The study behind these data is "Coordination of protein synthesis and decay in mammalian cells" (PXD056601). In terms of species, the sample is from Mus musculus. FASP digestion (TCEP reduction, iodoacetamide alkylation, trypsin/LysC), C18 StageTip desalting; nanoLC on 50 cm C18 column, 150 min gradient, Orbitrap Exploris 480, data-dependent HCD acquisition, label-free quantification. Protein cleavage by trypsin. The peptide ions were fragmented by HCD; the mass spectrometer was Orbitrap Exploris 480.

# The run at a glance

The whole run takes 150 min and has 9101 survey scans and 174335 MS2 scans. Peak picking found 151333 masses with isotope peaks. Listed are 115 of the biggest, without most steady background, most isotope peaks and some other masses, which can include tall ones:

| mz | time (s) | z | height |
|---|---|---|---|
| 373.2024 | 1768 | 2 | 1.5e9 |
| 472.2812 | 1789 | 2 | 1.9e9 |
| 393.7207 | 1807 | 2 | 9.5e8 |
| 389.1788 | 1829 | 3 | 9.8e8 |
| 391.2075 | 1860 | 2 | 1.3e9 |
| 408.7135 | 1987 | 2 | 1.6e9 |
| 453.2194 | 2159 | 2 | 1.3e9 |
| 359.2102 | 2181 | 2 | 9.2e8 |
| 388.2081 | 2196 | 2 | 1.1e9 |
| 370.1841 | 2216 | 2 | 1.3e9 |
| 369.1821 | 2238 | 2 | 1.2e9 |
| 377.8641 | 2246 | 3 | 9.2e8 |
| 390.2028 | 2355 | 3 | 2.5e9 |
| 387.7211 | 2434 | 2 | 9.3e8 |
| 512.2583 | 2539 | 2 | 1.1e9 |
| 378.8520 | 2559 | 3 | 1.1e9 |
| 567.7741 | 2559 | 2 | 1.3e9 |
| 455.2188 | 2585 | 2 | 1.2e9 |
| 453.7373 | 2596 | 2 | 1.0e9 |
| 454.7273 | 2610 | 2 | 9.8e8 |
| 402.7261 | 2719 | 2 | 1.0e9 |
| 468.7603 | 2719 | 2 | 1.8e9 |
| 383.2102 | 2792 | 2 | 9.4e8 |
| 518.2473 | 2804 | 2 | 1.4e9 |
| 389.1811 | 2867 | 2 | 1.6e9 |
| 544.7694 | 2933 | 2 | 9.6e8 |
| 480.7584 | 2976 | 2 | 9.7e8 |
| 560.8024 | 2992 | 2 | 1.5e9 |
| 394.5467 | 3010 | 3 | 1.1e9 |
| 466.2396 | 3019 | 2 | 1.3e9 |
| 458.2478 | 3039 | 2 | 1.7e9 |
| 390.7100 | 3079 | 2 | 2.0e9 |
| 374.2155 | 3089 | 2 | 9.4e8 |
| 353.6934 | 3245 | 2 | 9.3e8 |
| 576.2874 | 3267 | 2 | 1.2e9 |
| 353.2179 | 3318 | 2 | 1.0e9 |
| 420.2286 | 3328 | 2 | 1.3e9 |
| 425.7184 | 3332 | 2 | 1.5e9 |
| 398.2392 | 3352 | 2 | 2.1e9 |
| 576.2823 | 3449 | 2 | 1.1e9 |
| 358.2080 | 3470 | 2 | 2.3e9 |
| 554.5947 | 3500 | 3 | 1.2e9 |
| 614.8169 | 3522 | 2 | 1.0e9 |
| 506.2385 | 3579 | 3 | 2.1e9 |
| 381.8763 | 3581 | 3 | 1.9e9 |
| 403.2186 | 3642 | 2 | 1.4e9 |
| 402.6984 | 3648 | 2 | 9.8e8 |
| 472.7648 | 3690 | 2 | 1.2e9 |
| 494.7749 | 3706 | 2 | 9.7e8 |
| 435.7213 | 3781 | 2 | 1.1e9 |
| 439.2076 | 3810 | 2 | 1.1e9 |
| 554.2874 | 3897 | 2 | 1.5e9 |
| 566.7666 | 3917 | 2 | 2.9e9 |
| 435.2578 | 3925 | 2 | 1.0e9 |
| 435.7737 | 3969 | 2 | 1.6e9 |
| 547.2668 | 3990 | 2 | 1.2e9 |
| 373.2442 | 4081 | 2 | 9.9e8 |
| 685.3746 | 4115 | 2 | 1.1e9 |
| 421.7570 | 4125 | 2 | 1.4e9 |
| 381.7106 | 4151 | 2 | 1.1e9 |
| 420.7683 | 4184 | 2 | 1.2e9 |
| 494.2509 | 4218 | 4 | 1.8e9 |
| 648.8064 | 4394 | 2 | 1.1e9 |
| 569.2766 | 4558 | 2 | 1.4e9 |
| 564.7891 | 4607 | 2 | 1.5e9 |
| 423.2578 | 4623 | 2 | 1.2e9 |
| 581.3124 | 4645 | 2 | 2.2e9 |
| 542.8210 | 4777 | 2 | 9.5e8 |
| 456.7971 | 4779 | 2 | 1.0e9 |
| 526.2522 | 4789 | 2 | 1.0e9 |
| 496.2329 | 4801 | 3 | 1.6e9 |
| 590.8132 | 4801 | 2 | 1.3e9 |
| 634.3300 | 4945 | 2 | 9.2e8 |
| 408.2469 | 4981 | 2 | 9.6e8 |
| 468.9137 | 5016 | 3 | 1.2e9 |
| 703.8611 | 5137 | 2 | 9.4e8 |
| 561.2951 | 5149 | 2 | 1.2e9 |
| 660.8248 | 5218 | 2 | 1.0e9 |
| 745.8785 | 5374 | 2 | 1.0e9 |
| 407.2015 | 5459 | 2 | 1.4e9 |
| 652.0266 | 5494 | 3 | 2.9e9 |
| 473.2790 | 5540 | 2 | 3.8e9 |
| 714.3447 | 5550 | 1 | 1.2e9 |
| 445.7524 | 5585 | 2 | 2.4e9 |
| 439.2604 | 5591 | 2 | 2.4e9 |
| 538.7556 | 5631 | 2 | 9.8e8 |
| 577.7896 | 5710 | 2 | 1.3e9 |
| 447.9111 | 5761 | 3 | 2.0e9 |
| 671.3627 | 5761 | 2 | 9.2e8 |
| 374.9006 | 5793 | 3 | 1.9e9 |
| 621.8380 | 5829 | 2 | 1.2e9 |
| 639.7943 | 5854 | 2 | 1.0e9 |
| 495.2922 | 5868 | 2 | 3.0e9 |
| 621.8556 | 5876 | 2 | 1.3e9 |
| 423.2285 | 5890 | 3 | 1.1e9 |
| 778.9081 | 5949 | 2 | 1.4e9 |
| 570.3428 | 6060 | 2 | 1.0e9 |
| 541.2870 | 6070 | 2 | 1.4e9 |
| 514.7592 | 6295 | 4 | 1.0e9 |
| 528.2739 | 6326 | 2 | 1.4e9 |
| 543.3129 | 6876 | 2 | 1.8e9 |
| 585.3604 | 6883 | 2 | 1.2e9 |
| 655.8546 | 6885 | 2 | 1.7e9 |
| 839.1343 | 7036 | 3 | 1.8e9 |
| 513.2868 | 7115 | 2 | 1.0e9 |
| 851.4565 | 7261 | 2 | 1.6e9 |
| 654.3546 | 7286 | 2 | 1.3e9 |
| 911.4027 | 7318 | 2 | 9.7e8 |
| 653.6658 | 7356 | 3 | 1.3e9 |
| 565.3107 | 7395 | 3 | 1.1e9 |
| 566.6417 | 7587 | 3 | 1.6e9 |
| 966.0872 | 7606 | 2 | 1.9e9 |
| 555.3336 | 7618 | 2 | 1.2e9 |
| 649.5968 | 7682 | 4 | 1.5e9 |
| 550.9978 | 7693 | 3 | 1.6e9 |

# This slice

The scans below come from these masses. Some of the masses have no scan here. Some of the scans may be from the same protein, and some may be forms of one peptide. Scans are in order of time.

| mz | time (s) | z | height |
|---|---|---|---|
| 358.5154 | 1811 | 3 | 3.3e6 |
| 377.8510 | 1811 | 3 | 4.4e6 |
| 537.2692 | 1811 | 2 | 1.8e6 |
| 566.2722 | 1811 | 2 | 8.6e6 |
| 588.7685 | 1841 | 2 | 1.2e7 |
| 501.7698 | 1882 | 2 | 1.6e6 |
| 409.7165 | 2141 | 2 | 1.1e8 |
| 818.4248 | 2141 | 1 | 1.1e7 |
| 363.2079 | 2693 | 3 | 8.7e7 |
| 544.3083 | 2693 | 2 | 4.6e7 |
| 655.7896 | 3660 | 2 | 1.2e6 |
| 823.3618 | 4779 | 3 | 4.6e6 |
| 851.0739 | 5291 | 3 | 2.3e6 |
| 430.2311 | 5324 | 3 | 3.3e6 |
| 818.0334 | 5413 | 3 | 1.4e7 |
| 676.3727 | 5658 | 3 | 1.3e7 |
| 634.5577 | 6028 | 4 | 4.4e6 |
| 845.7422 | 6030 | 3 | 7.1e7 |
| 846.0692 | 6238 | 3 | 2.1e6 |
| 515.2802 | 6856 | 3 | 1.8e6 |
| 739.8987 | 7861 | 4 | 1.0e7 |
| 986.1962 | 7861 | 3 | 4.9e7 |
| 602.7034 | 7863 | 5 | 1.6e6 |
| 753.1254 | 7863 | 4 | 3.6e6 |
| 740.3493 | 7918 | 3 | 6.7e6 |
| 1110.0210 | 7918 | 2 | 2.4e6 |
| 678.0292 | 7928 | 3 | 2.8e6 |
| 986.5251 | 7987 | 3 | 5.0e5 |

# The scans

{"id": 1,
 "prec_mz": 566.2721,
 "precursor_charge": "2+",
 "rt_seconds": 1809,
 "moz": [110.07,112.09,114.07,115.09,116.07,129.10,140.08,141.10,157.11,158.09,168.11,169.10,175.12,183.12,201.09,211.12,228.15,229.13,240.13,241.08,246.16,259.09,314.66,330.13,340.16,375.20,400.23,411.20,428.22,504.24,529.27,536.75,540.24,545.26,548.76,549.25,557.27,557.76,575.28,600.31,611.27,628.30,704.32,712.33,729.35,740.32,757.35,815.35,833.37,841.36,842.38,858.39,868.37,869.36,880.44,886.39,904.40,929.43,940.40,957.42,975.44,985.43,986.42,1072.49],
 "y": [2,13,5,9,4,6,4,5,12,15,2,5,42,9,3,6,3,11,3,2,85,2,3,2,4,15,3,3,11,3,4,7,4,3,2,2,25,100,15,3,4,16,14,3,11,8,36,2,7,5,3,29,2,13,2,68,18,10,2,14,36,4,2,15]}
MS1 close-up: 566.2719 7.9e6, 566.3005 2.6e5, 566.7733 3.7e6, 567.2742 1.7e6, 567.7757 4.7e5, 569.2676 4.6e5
Ranking:
* RAAEEAEEAR [confident, 99%]
Protein: Plectin (Plec, Q9QXS1)
Fragment assignments:
- 112.09: imm R-NH3
- 157.11: y1-H2O
- 158.09: y1-NH3
- 175.12: y1
- 201.09: internal AE
- 211.12: b2-NH3
- 228.15: b2
- 229.13: y2-NH3
- 241.08: internal EE-H2O
- 246.16: y2
- 259.09: internal EE
- 314.66: b6++
- 330.13: internal AEE
- 375.20: y3
- 400.23: a4
- 411.20: b4-NH3
- 428.22: b4
- 504.24: y4
- 529.27: a5
- 540.24: b5-NH3
- 557.27: b5
- 557.76: parent-NH3++
- 575.28: y5
- 600.31: a6
- 611.27: b6-NH3
- 628.30: b6
- 704.32: y6
- 729.35: a7
- 740.32: b7-NH3
- 757.35: b7
- 815.35: y7-H2O
- 833.37: y7
- 858.39: a8
- 868.37: b8-H2O
- 869.36: b8-NH3
- 886.39: b8
- 904.40: y8
- 929.43: a9
- 940.40: b9-NH3
- 957.42: b9
- 975.44: y9

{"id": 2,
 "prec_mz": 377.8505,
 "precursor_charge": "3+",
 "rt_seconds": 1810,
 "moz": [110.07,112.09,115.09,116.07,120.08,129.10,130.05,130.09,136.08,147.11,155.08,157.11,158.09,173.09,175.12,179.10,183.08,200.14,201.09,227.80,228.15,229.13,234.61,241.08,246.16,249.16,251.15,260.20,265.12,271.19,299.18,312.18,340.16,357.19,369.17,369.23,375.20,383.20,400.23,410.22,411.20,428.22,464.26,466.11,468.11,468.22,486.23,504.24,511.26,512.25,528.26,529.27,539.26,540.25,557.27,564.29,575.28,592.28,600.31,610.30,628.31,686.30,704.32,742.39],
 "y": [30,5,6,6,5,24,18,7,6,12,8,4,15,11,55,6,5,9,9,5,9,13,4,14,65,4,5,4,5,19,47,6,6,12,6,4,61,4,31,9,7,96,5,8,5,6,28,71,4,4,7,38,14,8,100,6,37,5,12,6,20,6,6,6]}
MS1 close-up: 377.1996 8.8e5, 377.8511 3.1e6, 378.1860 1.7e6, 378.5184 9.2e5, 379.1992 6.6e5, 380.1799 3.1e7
The same neutral mass as scan 1, in a different charge state and at about the same time. Shared peaks include scan 1's b5, b6, y1, y2, y3, y4, y5 and y6.
Ranking:
* RAAEEAEEAR [confident, 99%]
Protein: Plectin (Plec, Q9QXS1)
Fragment assignments:
- 112.09: imm R-NH3
- 157.11: y1-H2O
- 158.09: y1-NH3
- 173.09: internal AE-CO
- 175.12: y1
- 179.10: y3-H2O++
- 183.08: internal AE-H2O
- 201.09: internal AE
- 228.15: b2
- 229.13: y2-NH3
- 246.16: y2
- 271.19: a3
- 299.18: b3
- 357.19: y3-H2O
- 375.20: y3
- 400.23: a4
- 410.22: b4-H2O
- 411.20: b4-NH3
- 428.22: b4
- 486.23: y4-H2O
- 504.24: y4
- 529.27: a5
- 539.26: b5-H2O
- 557.27: b5
- 575.28: y5
- 600.31: a6
- 610.30: b6-H2O
- 628.31: b6
- 686.30: y6-H2O
- 704.32: y6

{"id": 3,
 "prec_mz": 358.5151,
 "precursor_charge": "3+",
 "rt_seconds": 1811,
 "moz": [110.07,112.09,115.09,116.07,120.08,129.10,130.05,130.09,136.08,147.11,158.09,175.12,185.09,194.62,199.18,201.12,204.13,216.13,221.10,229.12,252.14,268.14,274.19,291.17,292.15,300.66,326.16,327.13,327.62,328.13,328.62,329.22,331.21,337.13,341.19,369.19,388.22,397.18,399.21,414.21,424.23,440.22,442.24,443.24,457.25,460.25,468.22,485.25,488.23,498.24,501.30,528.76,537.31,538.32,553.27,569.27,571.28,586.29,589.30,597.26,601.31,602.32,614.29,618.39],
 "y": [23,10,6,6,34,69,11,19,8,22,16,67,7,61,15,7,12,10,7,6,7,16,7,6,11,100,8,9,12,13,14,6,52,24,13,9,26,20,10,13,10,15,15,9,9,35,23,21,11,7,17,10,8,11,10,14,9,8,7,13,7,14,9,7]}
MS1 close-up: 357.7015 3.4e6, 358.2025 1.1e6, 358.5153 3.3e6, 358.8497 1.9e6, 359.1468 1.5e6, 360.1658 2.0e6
Ranking:
* QREAEEGVR [confident, 99%]
Protein: Plectin (Plec, Q9QXS1)
Fragment assignments:
- 112.09: imm R-NH3
- 158.09: y1-NH3
- 175.12: y1
- 268.14: b2-NH3
- 274.19: y2
- 331.21: y3
- 397.18: b3-NH3
- 414.21: b3
- 442.24: y4-H2O
- 457.25: a4
- 460.25: y4
- 468.22: b4-NH3
- 485.25: b4
- 571.28: y5-H2O
- 586.29: a5
- 589.30: y5
- 597.26: b5-NH3
- 614.29: b5
Probable co-eluting peptide: SKLPSGK, charge 2, m/z 358.72; its peaks: y1 147.11, y2 204.13, b2 216.13, y3 291.17, b3 329.22, y4 388.22, y5 501.30

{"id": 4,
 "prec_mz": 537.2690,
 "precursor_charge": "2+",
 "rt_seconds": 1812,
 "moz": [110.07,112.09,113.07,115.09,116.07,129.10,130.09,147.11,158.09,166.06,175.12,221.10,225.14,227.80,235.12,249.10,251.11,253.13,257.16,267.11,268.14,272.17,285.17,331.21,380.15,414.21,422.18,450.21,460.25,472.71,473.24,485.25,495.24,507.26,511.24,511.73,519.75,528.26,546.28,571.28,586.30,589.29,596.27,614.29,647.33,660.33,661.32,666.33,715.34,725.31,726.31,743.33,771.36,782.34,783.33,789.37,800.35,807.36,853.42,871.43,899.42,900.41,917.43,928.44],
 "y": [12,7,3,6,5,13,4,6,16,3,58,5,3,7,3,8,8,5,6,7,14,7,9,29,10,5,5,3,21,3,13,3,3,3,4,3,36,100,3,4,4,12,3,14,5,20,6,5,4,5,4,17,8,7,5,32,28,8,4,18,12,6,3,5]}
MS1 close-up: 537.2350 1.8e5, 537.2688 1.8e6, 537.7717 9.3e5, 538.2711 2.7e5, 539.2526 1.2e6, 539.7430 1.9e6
The same neutral mass as scan 3, in a different charge state and at about the same time. Shared peaks include that scan's b3, b4, b5, y1, y3, y4 and y5.
Ranking:
* QREAEEGVR [confident, 99%]
Protein: Plectin (Plec, Q9QXS1)
Fragment assignments:
- 112.09: imm R-NH3
- 158.09: y1-NH3
- 175.12: y1
- 257.16: y2-NH3
- 268.14: b2-NH3
- 285.17: b2
- 331.21: y3
- 414.21: b3
- 450.21: b8++
- 460.25: y4
- 473.24: y8++
- 485.25: b4
- 528.26: parent-H2O++
- 571.28: y5-H2O
- 589.29: y5
- 614.29: b5
- 660.33: y6
- 715.34: a6
- 725.31: b6-H2O
- 726.31: b6-NH3
- 743.33: b6
- 771.36: y7-H2O
- 782.34: b7-H2O
- 783.33: b7-NH3
- 789.37: y7
- 800.35: b7
- 871.43: a8
- 899.42: b8
- 928.44: y8-NH3

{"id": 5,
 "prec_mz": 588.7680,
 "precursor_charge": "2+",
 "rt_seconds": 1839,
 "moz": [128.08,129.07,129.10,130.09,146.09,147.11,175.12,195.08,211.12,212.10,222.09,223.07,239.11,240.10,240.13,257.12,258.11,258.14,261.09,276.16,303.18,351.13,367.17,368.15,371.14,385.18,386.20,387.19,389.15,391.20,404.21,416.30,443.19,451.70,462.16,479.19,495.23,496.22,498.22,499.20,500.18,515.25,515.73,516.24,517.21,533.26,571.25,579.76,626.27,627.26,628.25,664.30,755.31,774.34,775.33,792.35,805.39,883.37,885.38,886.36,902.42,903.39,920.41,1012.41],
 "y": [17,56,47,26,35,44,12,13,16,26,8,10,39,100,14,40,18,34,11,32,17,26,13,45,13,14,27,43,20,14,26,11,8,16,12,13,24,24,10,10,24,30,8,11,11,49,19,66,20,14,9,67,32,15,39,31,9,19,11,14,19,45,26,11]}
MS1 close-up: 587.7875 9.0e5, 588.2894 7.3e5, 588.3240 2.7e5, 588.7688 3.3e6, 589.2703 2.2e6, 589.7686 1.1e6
Ranking:
* QQQQMEQEK [confident, 99%]
Protein: Plectin (Plec, Q9QXS1)
Fragment assignments:
- 129.10: y1-H2O
- 130.09: y1-NH3
- 147.11: y1
- 239.11: b2-H2O
- 240.10: b2-NH3
- 257.12: b2
- 258.11: internal EQ
- 258.14: y2-H2O
- 261.09: internal ME
- 276.16: y2
- 367.17: b3-H2O
- 368.15: b3-NH3
- 371.14: internal QME-H2O
- 385.18: b3
- 386.20: y3-H2O
- 387.19: y3-NH3
- 389.15: internal QME
- 404.21: y3
- 451.70: y7-H2O++
- 495.23: b4-H2O
- 496.22: b4-NH3
- 515.25: y4-H2O
- 515.73: y8-H2O++
- 517.21: internal QQME
- 533.26: y4
- 579.76: parent-H2O++
- 626.27: b5-H2O
- 627.26: b5-NH3
- 664.30: y5
- 755.31: b6-H2O
- 774.34: y6-H2O
- 775.33: y6-NH3
- 792.35: y6
- 883.37: b7-H2O
- 903.39: y7-NH3
- 920.41: y7
- 1012.41: b8-H2O

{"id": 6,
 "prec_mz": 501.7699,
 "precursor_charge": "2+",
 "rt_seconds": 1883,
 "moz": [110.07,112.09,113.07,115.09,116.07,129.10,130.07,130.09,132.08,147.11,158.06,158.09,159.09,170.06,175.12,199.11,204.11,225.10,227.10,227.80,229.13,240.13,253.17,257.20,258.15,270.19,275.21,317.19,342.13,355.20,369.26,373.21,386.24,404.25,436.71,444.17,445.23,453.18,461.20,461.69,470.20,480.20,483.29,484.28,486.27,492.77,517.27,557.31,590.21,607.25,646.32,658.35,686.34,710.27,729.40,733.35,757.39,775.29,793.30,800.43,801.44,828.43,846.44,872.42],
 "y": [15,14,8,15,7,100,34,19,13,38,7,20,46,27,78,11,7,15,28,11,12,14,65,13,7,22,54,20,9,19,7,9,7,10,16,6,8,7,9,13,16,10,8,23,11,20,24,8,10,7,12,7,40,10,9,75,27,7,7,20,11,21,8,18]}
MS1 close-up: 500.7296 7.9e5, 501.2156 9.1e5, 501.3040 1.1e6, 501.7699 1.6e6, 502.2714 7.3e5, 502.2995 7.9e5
Ranking:
* LRSEAEAAR [confident, 99%]
Protein: Plectin (Plec, Q9QXS1)
Fragment assignments:
- 112.09: imm R-NH3
- 158.09: y1-NH3
- 175.12: y1
- 229.13: y2-NH3
- 253.17: b2-NH3
- 270.19: b2
- 317.19: y3
- 436.71: y8-NH3++
- 445.23: y8++
- 486.27: b4
- 492.77: parent-H2O++
- 517.27: y5
- 557.31: b5
- 646.32: y6
- 658.35: a6
- 686.34: b6
- 733.35: y7
- 757.39: b7
- 800.43: a8
- 828.43: b8
- 872.42: y8-NH3

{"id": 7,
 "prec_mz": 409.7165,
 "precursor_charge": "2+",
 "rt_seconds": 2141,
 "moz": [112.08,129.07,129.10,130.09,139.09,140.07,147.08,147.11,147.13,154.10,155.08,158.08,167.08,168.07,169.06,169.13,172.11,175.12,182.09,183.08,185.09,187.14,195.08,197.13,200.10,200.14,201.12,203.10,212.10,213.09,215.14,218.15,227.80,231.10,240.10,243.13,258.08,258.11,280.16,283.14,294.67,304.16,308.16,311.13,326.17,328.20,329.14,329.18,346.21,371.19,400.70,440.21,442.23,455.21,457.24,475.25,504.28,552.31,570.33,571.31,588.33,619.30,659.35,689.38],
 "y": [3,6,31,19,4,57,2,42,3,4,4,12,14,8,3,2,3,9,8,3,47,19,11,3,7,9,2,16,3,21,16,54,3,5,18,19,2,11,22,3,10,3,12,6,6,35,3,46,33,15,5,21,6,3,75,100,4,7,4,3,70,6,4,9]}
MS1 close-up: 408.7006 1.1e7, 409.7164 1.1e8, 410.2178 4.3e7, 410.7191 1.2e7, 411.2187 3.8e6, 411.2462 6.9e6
Ranking:
* ETLEQAK [confident, 99%]
Protein: Plectin (Plec, Q9QXS1)
Fragment assignments:
- 129.10: y1-H2O
- 130.09: y1-NH3
- 147.11: y1
- 172.11: internal QA-CO
- 187.14: internal TL-CO
- 197.13: internal TL-H2O
- 200.10: internal QA
- 200.14: y2-H2O
- 201.12: y2-NH3
- 203.10: a2
- 213.09: b2-H2O
- 215.14: internal TL
- 218.15: y2
- 231.10: b2
- 240.10: internal EQ-H2O
- 243.13: internal LE
- 258.11: internal EQ
- 294.67: y5++
- 311.13: internal EQA-H2O
- 326.17: b3-H2O
- 328.20: y3-H2O
- 329.14: internal EQA
- 329.18: y3-NH3
- 346.21: y3
- 371.19: internal LEQ
- 442.23: internal LEQA
- 455.21: b4-H2O
- 457.24: y4-H2O
- 475.25: y4
- 570.33: y5-H2O
- 571.31: y5-NH3
- 588.33: y5
- 689.38: y6

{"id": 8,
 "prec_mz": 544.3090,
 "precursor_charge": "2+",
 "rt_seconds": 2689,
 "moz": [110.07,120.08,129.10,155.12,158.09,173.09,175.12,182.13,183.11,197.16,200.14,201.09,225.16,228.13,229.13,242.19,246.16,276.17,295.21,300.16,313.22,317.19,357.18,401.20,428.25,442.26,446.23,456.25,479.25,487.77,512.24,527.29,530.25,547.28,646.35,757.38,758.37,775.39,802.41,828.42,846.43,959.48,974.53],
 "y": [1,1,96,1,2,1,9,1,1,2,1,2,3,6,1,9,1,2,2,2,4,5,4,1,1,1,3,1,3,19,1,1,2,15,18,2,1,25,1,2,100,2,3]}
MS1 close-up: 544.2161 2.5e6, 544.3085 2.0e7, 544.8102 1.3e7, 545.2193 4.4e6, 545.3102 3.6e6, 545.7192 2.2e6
Ranking:
* LKAEVTEAAR [confident, 99%]
Protein: Plectin (Plec, Q9QXS1)
Fragment assignments:
- 158.09: y1-NH3
- 173.09: internal AE-CO
- 175.12: y1
- 200.14: internal KA
- 201.09: internal AE
- 225.16: b2-NH3
- 229.13: y2-NH3
- 242.19: b2
- 246.16: y2
- 295.21: b3-H2O
- 300.16: y3-NH3
- 313.22: b3
- 317.19: y3
- 401.20: internal AEVT
- 442.26: b4
- 446.23: y4
- 479.25: y9-NH3++
- 487.77: y9++
- 530.25: y5-NH3
- 547.28: y5
- 646.35: y6
- 757.38: y7-H2O
- 758.37: y7-NH3
- 775.39: y7
- 828.42: y8-H2O
- 846.43: y8
- 974.53: y9

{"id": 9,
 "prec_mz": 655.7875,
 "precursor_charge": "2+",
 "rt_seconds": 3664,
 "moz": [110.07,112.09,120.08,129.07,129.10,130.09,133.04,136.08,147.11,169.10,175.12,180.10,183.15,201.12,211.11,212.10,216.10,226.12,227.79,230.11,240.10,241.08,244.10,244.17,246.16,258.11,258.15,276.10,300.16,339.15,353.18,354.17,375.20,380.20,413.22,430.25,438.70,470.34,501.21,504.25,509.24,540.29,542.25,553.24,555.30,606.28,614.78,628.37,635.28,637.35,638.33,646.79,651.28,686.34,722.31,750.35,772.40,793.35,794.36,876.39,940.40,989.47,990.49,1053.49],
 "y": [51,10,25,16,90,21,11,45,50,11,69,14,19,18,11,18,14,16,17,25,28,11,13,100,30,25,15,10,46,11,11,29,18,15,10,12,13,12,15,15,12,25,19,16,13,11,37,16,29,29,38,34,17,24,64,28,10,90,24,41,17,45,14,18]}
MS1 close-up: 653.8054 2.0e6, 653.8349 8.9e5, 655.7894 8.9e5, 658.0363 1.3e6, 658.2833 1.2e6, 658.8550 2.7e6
Ranking:
* QELM[+15.9949]ASMEEAR [confident, 99%]
Protein: Plectin (Plec, Q9QXS1)
Fragment assignments:
- 112.09: imm R-NH3
- 175.12: y1
- 230.11: a2
- 240.10: b2-H2O
- 241.08: b2-NH3
- 246.16: y2
- 258.11: b2
- 353.18: b3-H2O
- 354.17: b3-NH3
- 375.20: y3
- 501.21: b4-NH3
- 504.25: y4
- 635.28: y5
- 646.79: parent-H2O++
- 722.31: y6
- 793.35: y7
- 876.39: y8-CH4SO
- 940.40: y8
- 989.47: y9-CH4SO
- 1053.49: y9

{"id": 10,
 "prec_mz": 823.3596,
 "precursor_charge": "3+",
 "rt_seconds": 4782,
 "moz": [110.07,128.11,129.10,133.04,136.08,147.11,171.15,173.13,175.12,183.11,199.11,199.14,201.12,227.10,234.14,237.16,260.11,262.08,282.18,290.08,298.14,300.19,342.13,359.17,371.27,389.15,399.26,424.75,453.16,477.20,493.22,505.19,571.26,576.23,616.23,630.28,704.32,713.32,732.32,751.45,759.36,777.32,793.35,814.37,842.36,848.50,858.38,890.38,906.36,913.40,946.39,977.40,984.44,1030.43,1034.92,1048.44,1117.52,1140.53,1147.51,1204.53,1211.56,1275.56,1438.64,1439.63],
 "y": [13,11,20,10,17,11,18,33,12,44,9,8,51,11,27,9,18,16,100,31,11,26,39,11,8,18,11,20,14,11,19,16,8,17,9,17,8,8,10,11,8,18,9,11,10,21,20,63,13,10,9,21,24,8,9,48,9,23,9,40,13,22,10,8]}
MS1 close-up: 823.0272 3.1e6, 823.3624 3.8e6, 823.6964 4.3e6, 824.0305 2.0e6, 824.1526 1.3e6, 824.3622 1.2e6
Ranking:
* VTVVC[+57.0215]EPEDYAGVAAEM[+15.9949]HGSDSK picked at isotope +1 [fairly confident, 90%]
Protein: Bifunctional purine biosynthesis protein ATIC (Atic, Q9CWJ9)
Fragment assignments:
- 110.07: imm H
- 129.10: y1-H2O
- 133.04: imm C(cam)
- 136.08: imm Y
- 147.11: y1
- 171.15: internal VV-CO
- 173.13: a2
- 183.11: b2-H2O
- 199.11: internal EP-CO
- 199.14: internal VV
- 201.12: b2
- 227.10: internal EP
- 234.14: y2
- 260.11: internal VC[+57.0215]
- 262.08: internal C[+57.0215]E-CO
- 282.18: b3-H2O
- 290.08: internal C[+57.0215]E
- 300.19: b3
- 342.13: internal PED
- 359.17: internal VVC[+57.0215]
- 371.27: a4
- 389.15: internal VC[+57.0215]E
- 399.26: b4
- 493.22: y5
- 505.19: internal PEDY
- 576.23: internal PEDYA
- 630.28: y6
- 713.32: y7-CH4SO
- 777.32: y7
- 842.36: y8-CH4SO
- 858.38: y17-CH4SO++
- 890.38: y17++
- 906.36: y8
- 913.40: y9-CH4SO
- 946.39: y18-NH3++
- 977.40: y9
- 984.44: y10-CH4SO
- 1030.43: y10-H2O
- 1034.92: y19++
- 1048.44: y10
- 1140.53: y12-CH4SO
- 1147.51: y11
- 1204.53: y12
- 1211.56: y13-CH4SO
- 1275.56: y13

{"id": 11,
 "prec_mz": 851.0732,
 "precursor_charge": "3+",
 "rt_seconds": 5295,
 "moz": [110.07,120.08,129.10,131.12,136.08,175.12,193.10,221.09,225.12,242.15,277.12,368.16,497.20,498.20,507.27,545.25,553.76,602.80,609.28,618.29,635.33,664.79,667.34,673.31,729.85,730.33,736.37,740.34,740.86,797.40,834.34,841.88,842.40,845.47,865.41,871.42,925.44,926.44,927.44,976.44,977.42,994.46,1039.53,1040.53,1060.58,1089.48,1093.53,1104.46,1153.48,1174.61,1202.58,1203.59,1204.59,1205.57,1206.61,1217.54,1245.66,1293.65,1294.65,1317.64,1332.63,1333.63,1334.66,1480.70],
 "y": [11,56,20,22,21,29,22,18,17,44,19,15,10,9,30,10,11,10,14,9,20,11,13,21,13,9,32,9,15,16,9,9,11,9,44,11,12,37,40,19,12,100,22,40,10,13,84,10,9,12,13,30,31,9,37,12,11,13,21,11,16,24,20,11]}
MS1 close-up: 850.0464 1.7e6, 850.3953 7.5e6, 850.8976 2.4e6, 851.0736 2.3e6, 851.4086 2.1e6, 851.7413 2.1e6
Ranking:
* LQEDKEQM[+15.9949]AQQLVEETQGFQR [confident, 99%]
Protein: Plectin (Plec, Q9QXS1)
Fragment assignments:
- 120.08: imm F
- 175.12: y1
- 225.12: b2-NH3
- 242.15: b2
- 507.27: y4
- 545.25: b9++
- 609.28: b10++
- 635.33: y5
- 664.79: b11-NH3++
- 673.31: b11++
- 729.85: b12++
- 736.37: y6
- 865.41: y7
- 871.42: b7
- 976.44: y8-H2O
- 977.42: y8-NH3
- 994.46: y8
- 1089.48: b9
- 1093.53: y9
- 1206.61: y10
- 1217.54: b10
- 1317.64: y11-NH3
- 1334.66: y11

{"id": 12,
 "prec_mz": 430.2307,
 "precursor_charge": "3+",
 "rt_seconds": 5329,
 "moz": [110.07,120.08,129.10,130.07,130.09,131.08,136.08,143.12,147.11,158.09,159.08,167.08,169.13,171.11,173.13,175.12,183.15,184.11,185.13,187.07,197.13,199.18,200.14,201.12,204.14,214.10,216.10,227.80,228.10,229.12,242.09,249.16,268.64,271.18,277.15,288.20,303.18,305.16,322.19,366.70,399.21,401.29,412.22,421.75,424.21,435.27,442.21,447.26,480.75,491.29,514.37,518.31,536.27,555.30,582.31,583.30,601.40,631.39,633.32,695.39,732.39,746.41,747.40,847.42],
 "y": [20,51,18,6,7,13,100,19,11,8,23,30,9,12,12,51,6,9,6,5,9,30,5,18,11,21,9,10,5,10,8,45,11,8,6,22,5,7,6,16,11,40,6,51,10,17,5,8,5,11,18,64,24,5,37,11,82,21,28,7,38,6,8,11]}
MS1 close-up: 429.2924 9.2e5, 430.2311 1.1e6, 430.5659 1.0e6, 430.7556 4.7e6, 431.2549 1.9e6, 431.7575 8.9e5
Ranking:
* TGGIIDPVHSHR [confident, 99%]
Protein: Plectin (Plec, Q9QXS1) (or a close relative)
Fragment assignments:
- 110.07: imm H
- 131.08: a2
- 158.09: y1-NH3
- 159.08: b2
- 175.12: y1
- 216.10: b3
- 268.64: y4++
- 366.70: y6++
- 399.21: y3
- 424.21: y7++
- 480.75: y8++
- 536.27: y4
- 732.39: y6
- 847.42: y7

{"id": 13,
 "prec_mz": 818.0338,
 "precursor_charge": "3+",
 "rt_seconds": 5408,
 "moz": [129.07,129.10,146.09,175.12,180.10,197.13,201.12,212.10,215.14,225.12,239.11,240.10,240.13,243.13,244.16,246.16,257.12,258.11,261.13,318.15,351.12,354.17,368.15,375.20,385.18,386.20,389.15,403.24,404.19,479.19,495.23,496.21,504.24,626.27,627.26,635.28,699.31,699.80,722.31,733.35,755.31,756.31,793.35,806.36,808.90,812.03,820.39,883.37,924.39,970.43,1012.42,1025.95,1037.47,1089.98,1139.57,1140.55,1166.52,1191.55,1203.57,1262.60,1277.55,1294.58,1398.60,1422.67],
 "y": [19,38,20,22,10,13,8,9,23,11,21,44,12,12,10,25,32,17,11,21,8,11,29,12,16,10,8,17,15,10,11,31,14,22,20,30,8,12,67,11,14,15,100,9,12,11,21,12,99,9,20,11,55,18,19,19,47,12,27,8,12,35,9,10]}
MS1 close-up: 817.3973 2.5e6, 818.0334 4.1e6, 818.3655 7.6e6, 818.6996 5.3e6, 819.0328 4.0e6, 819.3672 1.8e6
Compared with scan 5, the neutral mass is about 1275.56 Da heavier. Shared peaks include that scan's b2 and b3. Moved by the same mass: that scan's y1 to 1422.67 (y12 here).
Ranking:
* QQQQMEQEKQELMASMEEAR [confident, 99%]
Protein: Plectin (Plec, Q9QXS1)
Fragment assignments:
- 175.12: y1
- 215.14: internal EL-CO
- 225.12: internal EL-H2O
- 239.11: b2-H2O
- 240.10: b2-NH3
- 243.13: internal EL
- 246.16: y2
- 257.12: b2
- 258.11: internal EQ
- 318.15: y5++
- 368.15: b3-NH3
- 375.20: y3
- 385.18: b3
- 386.20: internal QEK
- 389.15: internal QME
- 495.23: b4-H2O
- 496.21: b4-NH3
- 504.24: y4
- 626.27: b5-H2O
- 627.26: b5-NH3
- 635.28: y5
- 699.31: b11-H2O++
- 699.80: b11-NH3++
- 722.31: y6
- 755.31: b6-H2O
- 793.35: y7
- 812.03: parent-H2O+++
- 883.37: b7-H2O
- 924.39: y8
- 970.43: y16++
- 1012.42: b8-H2O
- 1025.95: y17-NH3++
- 1037.47: y9
- 1089.98: y18-NH3++
- 1166.52: y10
- 1277.55: y11-NH3
- 1294.58: y11
- 1398.60: b11-NH3
- 1422.67: y12

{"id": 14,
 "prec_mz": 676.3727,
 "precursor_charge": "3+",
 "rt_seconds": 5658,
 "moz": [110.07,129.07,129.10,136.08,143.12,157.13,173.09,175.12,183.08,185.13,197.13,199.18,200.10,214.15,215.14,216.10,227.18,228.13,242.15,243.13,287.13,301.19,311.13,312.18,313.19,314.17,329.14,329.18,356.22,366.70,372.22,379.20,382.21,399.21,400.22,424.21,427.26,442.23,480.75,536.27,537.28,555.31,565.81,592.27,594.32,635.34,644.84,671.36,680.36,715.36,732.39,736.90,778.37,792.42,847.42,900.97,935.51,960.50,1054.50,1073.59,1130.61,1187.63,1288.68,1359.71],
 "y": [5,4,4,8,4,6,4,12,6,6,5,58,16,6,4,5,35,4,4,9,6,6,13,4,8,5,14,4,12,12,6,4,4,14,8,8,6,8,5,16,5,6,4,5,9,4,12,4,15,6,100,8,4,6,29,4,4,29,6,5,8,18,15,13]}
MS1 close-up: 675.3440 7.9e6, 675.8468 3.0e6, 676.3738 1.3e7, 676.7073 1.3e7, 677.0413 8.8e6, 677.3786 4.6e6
Relative to scan 12, the neutral mass is about 738.43 Da heavier. The peaks in common include that scan's y1, y3, y4, y6, y6++, y7, y7++ and y8++.
Ranking:
* LLEAQIATGGIIDPVHSHR [confident, 99%]
Protein: Plectin (Plec, Q9QXS1) (or a close relative)
Fragment assignments:
- 110.07: imm H
- 157.13: internal IA-CO
- 173.09: internal AT
- 175.12: y1
- 185.13: internal IA
- 197.13: internal PV
- 199.18: a2
- 200.10: internal AQ
- 214.15: internal QI-CO
- 215.14: internal LE-CO
- 216.10: internal TGG
- 227.18: b2
- 228.13: internal GGI
- 242.15: internal QI
- 243.13: internal LE
- 287.13: internal ATGG
- 311.13: internal EAQ-H2O
- 312.18: y2
- 313.19: internal AQI
- 314.17: internal LEA
- 329.14: internal EAQ
- 329.18: internal TGGI
- 356.22: b3
- 366.70: y6++
- 399.21: y3
- 424.21: y7++
- 427.26: b4
- 442.23: internal LEAQ
- 480.75: y8++
- 536.27: y4
- 555.31: b5
- 565.81: y10++
- 594.32: y11++
- 635.34: y5
- 644.84: y12++
- 671.36: y13-H2O++
- 680.36: y13++
- 715.36: y6-NH3
- 732.39: y6
- 736.90: y14++
- 792.42: y15-NH3++
- 847.42: y7
- 900.97: y17++
- 960.50: y8
- 1073.59: y9
- 1130.61: y10
- 1187.63: y11
- 1288.68: y12
- 1359.71: y13

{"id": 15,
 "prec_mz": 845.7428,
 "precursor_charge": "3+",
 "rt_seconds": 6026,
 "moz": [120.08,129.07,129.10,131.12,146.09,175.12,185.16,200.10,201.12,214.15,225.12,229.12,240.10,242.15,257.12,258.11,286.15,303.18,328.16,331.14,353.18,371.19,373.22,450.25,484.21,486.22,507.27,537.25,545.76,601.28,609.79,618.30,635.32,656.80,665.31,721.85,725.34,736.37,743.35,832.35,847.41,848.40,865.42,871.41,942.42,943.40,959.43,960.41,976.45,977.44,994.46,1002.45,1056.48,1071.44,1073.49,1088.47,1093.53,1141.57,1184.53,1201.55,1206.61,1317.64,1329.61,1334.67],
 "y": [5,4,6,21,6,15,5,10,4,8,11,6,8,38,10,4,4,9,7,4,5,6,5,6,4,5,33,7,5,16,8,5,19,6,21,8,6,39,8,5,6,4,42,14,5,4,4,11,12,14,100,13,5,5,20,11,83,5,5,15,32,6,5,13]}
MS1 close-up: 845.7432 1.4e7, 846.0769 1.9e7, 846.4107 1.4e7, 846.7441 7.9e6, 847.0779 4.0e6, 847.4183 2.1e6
Relative to scan 11, the neutral mass is about 15.99 Da lighter. The peaks in common include scan 11's y4, y5, y6, y7, y8, y9, y10 and y11. Shifted by that mass, divided by the ion's charge: that scan's b9 to 1073.49, b9++ to 537.25, b10 to 1201.55, b10++ to 601.28, b11++ to 665.31.
Ranking:
* LQEDKEQMAQQLVEETQGFQR [confident, 99%]
Protein: Plectin (Plec, Q9QXS1)
Fragment assignments:
- 120.08: imm F
- 175.12: y1
- 200.10: internal AQ
- 201.12: internal VE-CO
- 214.15: a2
- 225.12: b2-NH3
- 229.12: internal VE
- 240.10: internal QE-H2O
- 242.15: b2
- 257.12: internal QQ
- 258.11: internal QE
- 286.15: y2-NH3
- 303.18: y2
- 328.16: internal AQQ
- 331.14: internal QMA
- 353.18: b3-H2O
- 371.19: b3
- 450.25: y3
- 486.22: b4
- 507.27: y4
- 537.25: b9++
- 601.28: b10++
- 618.30: y5-NH3
- 635.32: y5
- 656.80: b11-NH3++
- 665.31: b11++
- 721.85: b12++
- 725.34: b6-H2O
- 736.37: y6
- 743.35: b6
- 847.41: y7-H2O
- 848.40: y7-NH3
- 865.42: y7
- 871.41: b7
- 976.45: y8-H2O
- 977.44: y8-NH3
- 994.46: y8
- 1002.45: b8
- 1073.49: b9
- 1093.53: y9
- 1184.53: b10-NH3
- 1201.55: b10
- 1206.61: y10
- 1317.64: y11-NH3
- 1329.61: b11
- 1334.67: y11

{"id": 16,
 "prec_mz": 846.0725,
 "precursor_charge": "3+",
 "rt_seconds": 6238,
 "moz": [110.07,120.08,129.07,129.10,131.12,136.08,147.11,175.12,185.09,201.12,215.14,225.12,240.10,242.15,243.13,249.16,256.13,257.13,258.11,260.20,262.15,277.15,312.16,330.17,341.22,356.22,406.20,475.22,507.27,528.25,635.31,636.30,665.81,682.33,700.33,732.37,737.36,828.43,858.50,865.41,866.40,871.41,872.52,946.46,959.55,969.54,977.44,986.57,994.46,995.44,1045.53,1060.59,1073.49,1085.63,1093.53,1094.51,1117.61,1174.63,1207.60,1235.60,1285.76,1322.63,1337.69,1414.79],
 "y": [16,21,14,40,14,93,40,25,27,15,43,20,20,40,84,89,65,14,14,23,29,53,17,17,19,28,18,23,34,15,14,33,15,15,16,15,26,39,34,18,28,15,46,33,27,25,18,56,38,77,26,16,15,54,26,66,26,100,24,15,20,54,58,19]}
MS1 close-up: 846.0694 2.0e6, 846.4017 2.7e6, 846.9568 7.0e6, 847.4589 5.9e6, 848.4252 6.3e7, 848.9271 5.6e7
Compared with scan 15, this peptide measures about 0.99 Da heavier. Recurring here: scan 15's b2, b7, b9, y1 and y4. Shifted by that mass: scan 15's y5 to 636.30, y6 to 737.36, y7 to 866.40, y8 to 995.44, y9 to 1094.51.
Ranking:
* LQEDKEQMAQQLVEETQ[+0.9840]GFQR [fairly confident, 95%]
Protein: Plectin (Plec, Q9QXS1)
Fragment assignments:
- 120.08: imm F
- 175.12: y1
- 225.12: b2-NH3
- 242.15: b2
- 341.22: internal QLV
- 507.27: y4
- 528.25: b9-H2O++
- 636.30: y5
- 732.37: y12++
- 737.36: y6
- 866.40: y7
- 871.41: b7
- 977.44: y8-H2O
- 995.44: y8
- 1073.49: b9
- 1094.51: y9
- 1207.60: y10

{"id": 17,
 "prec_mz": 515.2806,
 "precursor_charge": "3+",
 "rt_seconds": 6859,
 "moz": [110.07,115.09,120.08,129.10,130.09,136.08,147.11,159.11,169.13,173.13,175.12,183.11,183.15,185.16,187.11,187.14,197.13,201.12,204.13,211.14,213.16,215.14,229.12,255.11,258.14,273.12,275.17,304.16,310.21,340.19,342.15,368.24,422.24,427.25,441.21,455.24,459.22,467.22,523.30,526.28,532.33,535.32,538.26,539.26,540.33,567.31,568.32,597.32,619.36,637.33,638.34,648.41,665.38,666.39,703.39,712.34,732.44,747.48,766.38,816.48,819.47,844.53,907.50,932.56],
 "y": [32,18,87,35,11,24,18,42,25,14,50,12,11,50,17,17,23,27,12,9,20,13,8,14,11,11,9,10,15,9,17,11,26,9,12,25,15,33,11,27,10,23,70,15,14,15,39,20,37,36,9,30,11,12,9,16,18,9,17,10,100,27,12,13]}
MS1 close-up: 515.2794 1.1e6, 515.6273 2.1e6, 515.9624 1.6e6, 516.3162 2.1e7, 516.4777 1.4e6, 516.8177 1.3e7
Ranking:
* LGFHLPLEVAYQ[+0.9840]R [confident, 99%]
Protein: Plectin (Plec, Q9QXS1)
Fragment assignments:
- 110.07: imm H
- 120.08: imm F
- 136.08: imm Y
- 175.12: y1
- 304.16: y2
- 342.15: internal GFH
- 427.25: a4
- 455.24: b4
- 467.22: y3
- 538.26: y4
- 540.33: a5
- 568.32: b5
- 637.33: y5
- 665.38: b6
- 766.38: y6
- 907.50: b8

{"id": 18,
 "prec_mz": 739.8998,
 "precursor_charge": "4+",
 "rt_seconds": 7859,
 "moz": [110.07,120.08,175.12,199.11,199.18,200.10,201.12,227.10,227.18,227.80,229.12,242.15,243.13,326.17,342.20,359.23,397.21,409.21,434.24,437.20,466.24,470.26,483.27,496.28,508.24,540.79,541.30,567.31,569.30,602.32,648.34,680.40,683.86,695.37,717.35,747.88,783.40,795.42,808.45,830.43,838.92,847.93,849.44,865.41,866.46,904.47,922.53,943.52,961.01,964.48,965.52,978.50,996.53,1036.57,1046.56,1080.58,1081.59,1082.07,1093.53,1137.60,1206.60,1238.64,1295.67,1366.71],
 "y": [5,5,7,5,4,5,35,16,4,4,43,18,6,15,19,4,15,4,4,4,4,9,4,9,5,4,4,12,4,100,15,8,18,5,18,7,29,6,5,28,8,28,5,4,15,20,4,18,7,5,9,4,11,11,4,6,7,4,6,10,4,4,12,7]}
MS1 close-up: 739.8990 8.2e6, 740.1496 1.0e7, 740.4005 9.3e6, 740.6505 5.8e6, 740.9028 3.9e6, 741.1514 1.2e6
Ranking:
* DLLQPEVAVALLEAQAGTGHIIDPATSAR [confident, 99%]
Protein: Plectin (Plec, Q9QXS1)
Fragment assignments:
- 110.07: imm H
- 175.12: y1
- 199.11: internal PE-CO
- 199.18: internal LL-CO
- 200.10: internal AQ
- 201.12: a2
- 227.10: internal PE
- 227.18: internal LL
- 229.12: b2
- 242.15: internal LQ
- 326.17: internal PEV
- 342.20: b3
- 397.21: internal PEVA
- 434.24: y4
- 470.26: b4
- 496.28: internal PEVAV
- 540.79: y10++
- 541.30: y10++ 13C
- 567.31: b5
- 569.30: y11++
- 602.32: y6
- 648.34: y13++
- 683.86: y14++
- 717.35: y7
- 747.88: y15++
- 783.40: y16++
- 795.42: b7
- 830.43: y8
- 838.92: y17-H2O++
- 847.93: y17++
- 849.44: b8-NH3
- 866.46: b8
- 904.47: y18++
- 943.52: y9
- 961.01: y19++
- 965.52: b9
- 996.53: y20++
- 1036.57: b10
- 1080.58: y10
- 1081.59: y22++
- 1137.60: y11
- 1238.64: y12
- 1295.67: y13
- 1366.71: y14

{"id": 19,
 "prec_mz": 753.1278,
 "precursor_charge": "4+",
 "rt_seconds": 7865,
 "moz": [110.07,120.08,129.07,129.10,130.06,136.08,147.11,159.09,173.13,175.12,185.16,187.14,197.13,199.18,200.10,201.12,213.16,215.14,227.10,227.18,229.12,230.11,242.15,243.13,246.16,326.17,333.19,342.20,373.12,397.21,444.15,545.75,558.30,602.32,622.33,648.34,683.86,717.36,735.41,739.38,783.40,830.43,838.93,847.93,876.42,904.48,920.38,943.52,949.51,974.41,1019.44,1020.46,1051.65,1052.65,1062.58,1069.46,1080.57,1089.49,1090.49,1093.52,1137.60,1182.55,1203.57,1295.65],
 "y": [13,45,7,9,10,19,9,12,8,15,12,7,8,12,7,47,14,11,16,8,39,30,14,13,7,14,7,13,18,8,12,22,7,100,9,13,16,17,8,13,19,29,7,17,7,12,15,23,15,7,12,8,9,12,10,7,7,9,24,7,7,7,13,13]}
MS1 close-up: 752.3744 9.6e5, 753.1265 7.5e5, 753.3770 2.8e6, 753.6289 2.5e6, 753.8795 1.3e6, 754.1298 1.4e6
Relative to scan 18, this peptide measures about 52.91 Da heavier. Recurring here: scan 18's y9, y10, y11, y13++, y14++, y16++, y17++ and y18++. Shifted by that mass: scan 18's b10 to 1089.49.
Ranking:
* DLLQPEVAVALLEAQAGTGHIIDPATSAR with an iron(III) ion in place of three protons (+52.911 Da) (unlocalised) [fairly confident, 90%]
Protein: Plectin (Plec, Q9QXS1)
Fragment assignments:
- 110.07: imm H
- 129.07: internal AG
- 175.12: y1
- 199.18: internal LL-CO
- 200.10: internal AQ
- 201.12: a2
- 215.14: internal LE-CO
- 227.18: internal LL
- 229.12: b2
- 230.11: internal AGT
- 242.15: internal LQ
- 243.13: internal LE
- 246.16: y2
- 326.17: internal IDP
- 333.19: y3
- 342.20: b3
- 397.21: internal IDPA
- 602.32: y6
- 648.34: y13++
- 683.86: y14++
- 717.36: y7
- 739.38: y15-NH3++
- 783.40: y16++
- 830.43: y8
- 838.93: y17-H2O++
- 847.93: y17++
- 904.48: y18++
- 943.52: y9
- 1062.58: y10-H2O
- 1080.57: y10
- 1089.49: b10
- 1137.60: y11

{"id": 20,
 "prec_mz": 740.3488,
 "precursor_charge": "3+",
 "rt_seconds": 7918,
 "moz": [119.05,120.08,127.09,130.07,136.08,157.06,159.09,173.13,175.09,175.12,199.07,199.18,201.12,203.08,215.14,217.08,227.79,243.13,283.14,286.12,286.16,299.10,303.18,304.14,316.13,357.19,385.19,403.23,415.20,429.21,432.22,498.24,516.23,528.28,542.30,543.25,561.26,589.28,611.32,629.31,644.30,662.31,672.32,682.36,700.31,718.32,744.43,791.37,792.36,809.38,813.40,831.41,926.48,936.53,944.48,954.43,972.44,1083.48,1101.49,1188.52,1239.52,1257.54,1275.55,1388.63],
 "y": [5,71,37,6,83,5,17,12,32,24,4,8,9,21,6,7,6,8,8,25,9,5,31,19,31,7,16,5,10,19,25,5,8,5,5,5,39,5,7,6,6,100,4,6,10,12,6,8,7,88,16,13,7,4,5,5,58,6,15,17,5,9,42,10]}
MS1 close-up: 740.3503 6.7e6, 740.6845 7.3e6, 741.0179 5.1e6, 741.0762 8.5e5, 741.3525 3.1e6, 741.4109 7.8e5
Ranking:
* AMTVWELISSEYFTEEQR [confident, 99%]
Protein: Plectin (Plec, Q9QXS1)
Fragment assignments:
- 120.08: imm F
- 136.08: imm Y
- 159.09: imm W
- 173.13: internal TV-CO
- 175.09: a2
- 175.12: y1
- 199.07: internal SE-H2O
- 201.12: internal TV
- 203.08: b2
- 215.14: internal EL-CO
- 217.08: internal SE
- 243.13: internal EL
- 286.12: b3-H2O
- 286.16: internal VW
- 303.18: y2
- 304.14: b3
- 316.13: internal WE
- 385.19: b4-H2O
- 415.20: y3-NH3
- 429.21: internal WEL
- 432.22: y3
- 528.28: internal VWEL
- 543.25: y4-H2O
- 561.26: y4
- 589.28: b5
- 644.30: y5-H2O
- 662.31: y5
- 700.31: b6-H2O
- 718.32: b6
- 791.37: y6-H2O
- 809.38: y6
- 813.40: b7-H2O
- 831.41: b7
- 926.48: b8-H2O
- 944.48: b8
- 954.43: y7-H2O
- 972.44: y7
- 1083.48: y8-H2O
- 1101.49: y8
- 1188.52: y9
- 1257.54: y10-H2O
- 1275.55: y10
- 1388.63: y11

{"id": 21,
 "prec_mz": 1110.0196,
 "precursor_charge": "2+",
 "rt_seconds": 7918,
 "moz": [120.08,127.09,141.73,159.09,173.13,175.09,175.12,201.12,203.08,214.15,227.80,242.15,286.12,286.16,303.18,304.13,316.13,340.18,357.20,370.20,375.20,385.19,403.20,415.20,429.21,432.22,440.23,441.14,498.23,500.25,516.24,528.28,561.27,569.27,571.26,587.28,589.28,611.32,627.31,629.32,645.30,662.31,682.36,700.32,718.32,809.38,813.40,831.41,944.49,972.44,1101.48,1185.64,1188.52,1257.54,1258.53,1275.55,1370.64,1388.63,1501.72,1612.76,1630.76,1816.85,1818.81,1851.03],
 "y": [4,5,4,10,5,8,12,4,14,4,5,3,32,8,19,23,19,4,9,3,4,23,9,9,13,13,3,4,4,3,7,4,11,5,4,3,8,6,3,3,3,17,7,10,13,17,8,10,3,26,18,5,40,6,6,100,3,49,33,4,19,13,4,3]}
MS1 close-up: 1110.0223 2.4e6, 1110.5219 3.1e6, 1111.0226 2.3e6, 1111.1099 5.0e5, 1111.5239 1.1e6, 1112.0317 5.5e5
The same neutral mass as scan 20, at another charge and at about the same time. Shared peaks include that scan's y3, y5, y6, y7, y8, y9, y10 and y11.
Ranking:
* AMTVWELISSEYFTEEQR [confident, 99%]
Protein: Plectin (Plec, Q9QXS1)
Fragment assignments:
- 120.08: imm F
- 159.09: imm W
- 173.13: internal TV-CO
- 175.09: a2
- 175.12: y1
- 201.12: internal TV
- 203.08: b2
- 286.12: b3-H2O
- 286.16: internal VW
- 303.18: y2
- 304.13: b3
- 316.13: internal WE
- 375.20: a4
- 385.19: b4-H2O
- 403.20: b4
- 415.20: internal VWE
- 429.21: internal WEL
- 432.22: y3
- 528.28: internal VWEL
- 571.26: b5-H2O
- 589.28: b5
- 662.31: y5
- 700.32: b6-H2O
- 718.32: b6
- 809.38: y6
- 813.40: b7-H2O
- 831.41: b7
- 944.49: b8
- 972.44: y7
- 1101.48: y8
- 1188.52: y9
- 1257.54: y10-H2O
- 1258.53: y10-NH3
- 1275.55: y10
- 1388.63: y11
- 1501.72: y12
- 1630.76: y13
- 1816.85: y14

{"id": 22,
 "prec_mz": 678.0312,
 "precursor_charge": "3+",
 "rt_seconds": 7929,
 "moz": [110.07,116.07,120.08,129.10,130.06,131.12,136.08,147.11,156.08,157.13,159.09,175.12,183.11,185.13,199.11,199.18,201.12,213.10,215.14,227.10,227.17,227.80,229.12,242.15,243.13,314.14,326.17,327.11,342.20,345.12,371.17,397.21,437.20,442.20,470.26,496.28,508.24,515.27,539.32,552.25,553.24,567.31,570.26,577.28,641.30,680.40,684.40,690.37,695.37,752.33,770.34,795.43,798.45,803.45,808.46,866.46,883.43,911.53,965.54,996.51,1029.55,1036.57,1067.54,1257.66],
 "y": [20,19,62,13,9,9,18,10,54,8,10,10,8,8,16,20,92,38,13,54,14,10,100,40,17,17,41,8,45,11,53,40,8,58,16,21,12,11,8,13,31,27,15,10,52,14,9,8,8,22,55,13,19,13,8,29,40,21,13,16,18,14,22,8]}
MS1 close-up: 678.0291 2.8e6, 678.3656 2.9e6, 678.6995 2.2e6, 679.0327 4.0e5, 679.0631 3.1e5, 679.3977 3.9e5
Relative to scan 18, this peptide measures about 924.50 Da lighter. Shared peaks include that scan's b2, b3, b4, b5, b7, b8, b9 and b10. Moved by the same mass: scan 18's y10 to 156.08 (y1 here), y11 to 213.10 (y2 here), y13 to 371.17 (y4 here), y14 to 442.20 (y5 here).
Ranking:
* DLLQPEVAVALLEAQAGTGH [confident, 99%]
Protein: Plectin (Plec, Q9QXS1)
Fragment assignments:
- 110.07: imm H
- 156.08: y1
- 157.13: internal AL-CO
- 185.13: internal AL
- 199.11: internal PE-CO
- 199.18: internal LL-CO
- 201.12: a2
- 213.10: y2
- 215.14: internal LE-CO
- 227.10: internal PE
- 227.17: internal LL
- 229.12: b2
- 242.15: internal LQ
- 243.13: internal LE
- 326.17: internal PEV
- 342.20: b3
- 371.17: y4
- 397.21: internal PEVA
- 442.20: y5
- 470.26: b4
- 496.28: internal PEVAV
- 539.32: a5
- 552.25: y6-H2O
- 553.24: y6-NH3
- 567.31: b5
- 570.26: y6
- 641.30: y7
- 752.33: y8-H2O
- 770.34: y8
- 795.43: b7
- 866.46: b8
- 883.43: y9
- 965.54: b9
- 996.51: y10
- 1036.57: b10
- 1067.54: y11

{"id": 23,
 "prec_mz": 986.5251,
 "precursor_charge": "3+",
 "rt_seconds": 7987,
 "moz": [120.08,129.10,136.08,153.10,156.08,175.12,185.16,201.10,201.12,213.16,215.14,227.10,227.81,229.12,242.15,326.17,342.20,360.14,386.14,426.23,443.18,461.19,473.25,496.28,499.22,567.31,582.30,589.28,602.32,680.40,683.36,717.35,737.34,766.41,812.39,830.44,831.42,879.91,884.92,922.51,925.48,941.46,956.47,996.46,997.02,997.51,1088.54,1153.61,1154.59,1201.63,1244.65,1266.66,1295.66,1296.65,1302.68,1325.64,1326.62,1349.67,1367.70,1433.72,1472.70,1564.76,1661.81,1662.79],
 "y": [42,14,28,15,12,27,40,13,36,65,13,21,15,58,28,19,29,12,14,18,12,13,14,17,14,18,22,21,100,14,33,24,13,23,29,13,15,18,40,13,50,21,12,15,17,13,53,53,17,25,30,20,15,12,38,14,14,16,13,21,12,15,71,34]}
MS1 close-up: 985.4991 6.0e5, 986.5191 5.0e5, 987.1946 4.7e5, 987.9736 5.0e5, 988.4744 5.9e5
Ranking: not identified

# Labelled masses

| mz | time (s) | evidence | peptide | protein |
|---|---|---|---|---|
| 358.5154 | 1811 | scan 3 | QREAEEGVR | Plec |
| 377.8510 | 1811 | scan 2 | RAAEEAEEAR | Plec |
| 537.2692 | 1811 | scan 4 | QREAEEGVR | Plec |
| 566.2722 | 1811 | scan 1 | RAAEEAEEAR | Plec |
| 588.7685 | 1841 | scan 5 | QQQQMEQEK | Plec |
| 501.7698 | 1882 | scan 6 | LRSEAEAAR | Plec |
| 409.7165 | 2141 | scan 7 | ETLEQAK | Plec |
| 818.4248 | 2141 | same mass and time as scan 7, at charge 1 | ETLEQAK | Plec |
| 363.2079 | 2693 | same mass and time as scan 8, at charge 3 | LKAEVTEAAR | Plec |
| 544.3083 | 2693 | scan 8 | LKAEVTEAAR | Plec |
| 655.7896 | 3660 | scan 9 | QELM[+15.9949]ASMEEAR | Plec |
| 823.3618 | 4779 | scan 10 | VTVVC[+57.0215]EPEDYAGVAAEM[+15.9949]HGSDSK picked at isotope +1 | Atic |
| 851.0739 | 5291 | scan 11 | LQEDKEQM[+15.9949]AQQLVEETQGFQR | Plec |
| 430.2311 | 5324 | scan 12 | TGGIIDPVHSHR | Plec (or a close relative) |
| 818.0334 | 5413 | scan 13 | QQQQMEQEKQELMASMEEAR | Plec |
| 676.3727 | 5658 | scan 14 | LLEAQIATGGIIDPVHSHR | Plec (or a close relative) |
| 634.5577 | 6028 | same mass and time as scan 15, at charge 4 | LQEDKEQMAQQLVEETQGFQR | Plec |
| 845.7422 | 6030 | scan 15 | LQEDKEQMAQQLVEETQGFQR | Plec |
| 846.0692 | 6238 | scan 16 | LQEDKEQMAQQLVEETQ[+0.9840]GFQR | Plec |
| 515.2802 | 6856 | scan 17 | LGFHLPLEVAYQ[+0.9840]R | Plec |
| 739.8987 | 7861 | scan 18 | DLLQPEVAVALLEAQAGTGHIIDPATSAR | Plec |
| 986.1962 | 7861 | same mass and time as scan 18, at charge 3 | DLLQPEVAVALLEAQAGTGHIIDPATSAR | Plec |
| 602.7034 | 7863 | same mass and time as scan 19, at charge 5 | DLLQPEVAVALLEAQAGTGHIIDPATSAR with an iron(III) ion in place of three protons (+52.911 Da); the site is not settled | Plec |
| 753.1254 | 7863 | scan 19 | DLLQPEVAVALLEAQAGTGHIIDPATSAR and an iron(III) ion in place of three protons (+52.911 Da), position not fixed by the fragments | Plec |
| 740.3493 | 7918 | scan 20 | AMTVWELISSEYFTEEQR | Plec |
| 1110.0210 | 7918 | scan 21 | AMTVWELISSEYFTEEQR | Plec |
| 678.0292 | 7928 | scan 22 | DLLQPEVAVALLEAQAGTGH | Plec |
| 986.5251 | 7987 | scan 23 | no label | - |

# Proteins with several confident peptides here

- Scans 1, 2, 3, 4, 5, 6, 7, 8, 9, 11, 12, 13, 14, 15, 16, 17, 18, 19, 20, 21 and 22: 15 peptides of Plectin (Plec, Q9QXS1). These scans cover residues 2224-2242, 2357-2366, 2491-2511, 2682-2701, 2704-2712, 2949-2967, 3191-3219, 3376-3382, 3394-3411 and 3958-3970 of its 4691 residues. 2 of the peptides could also come from a close relative.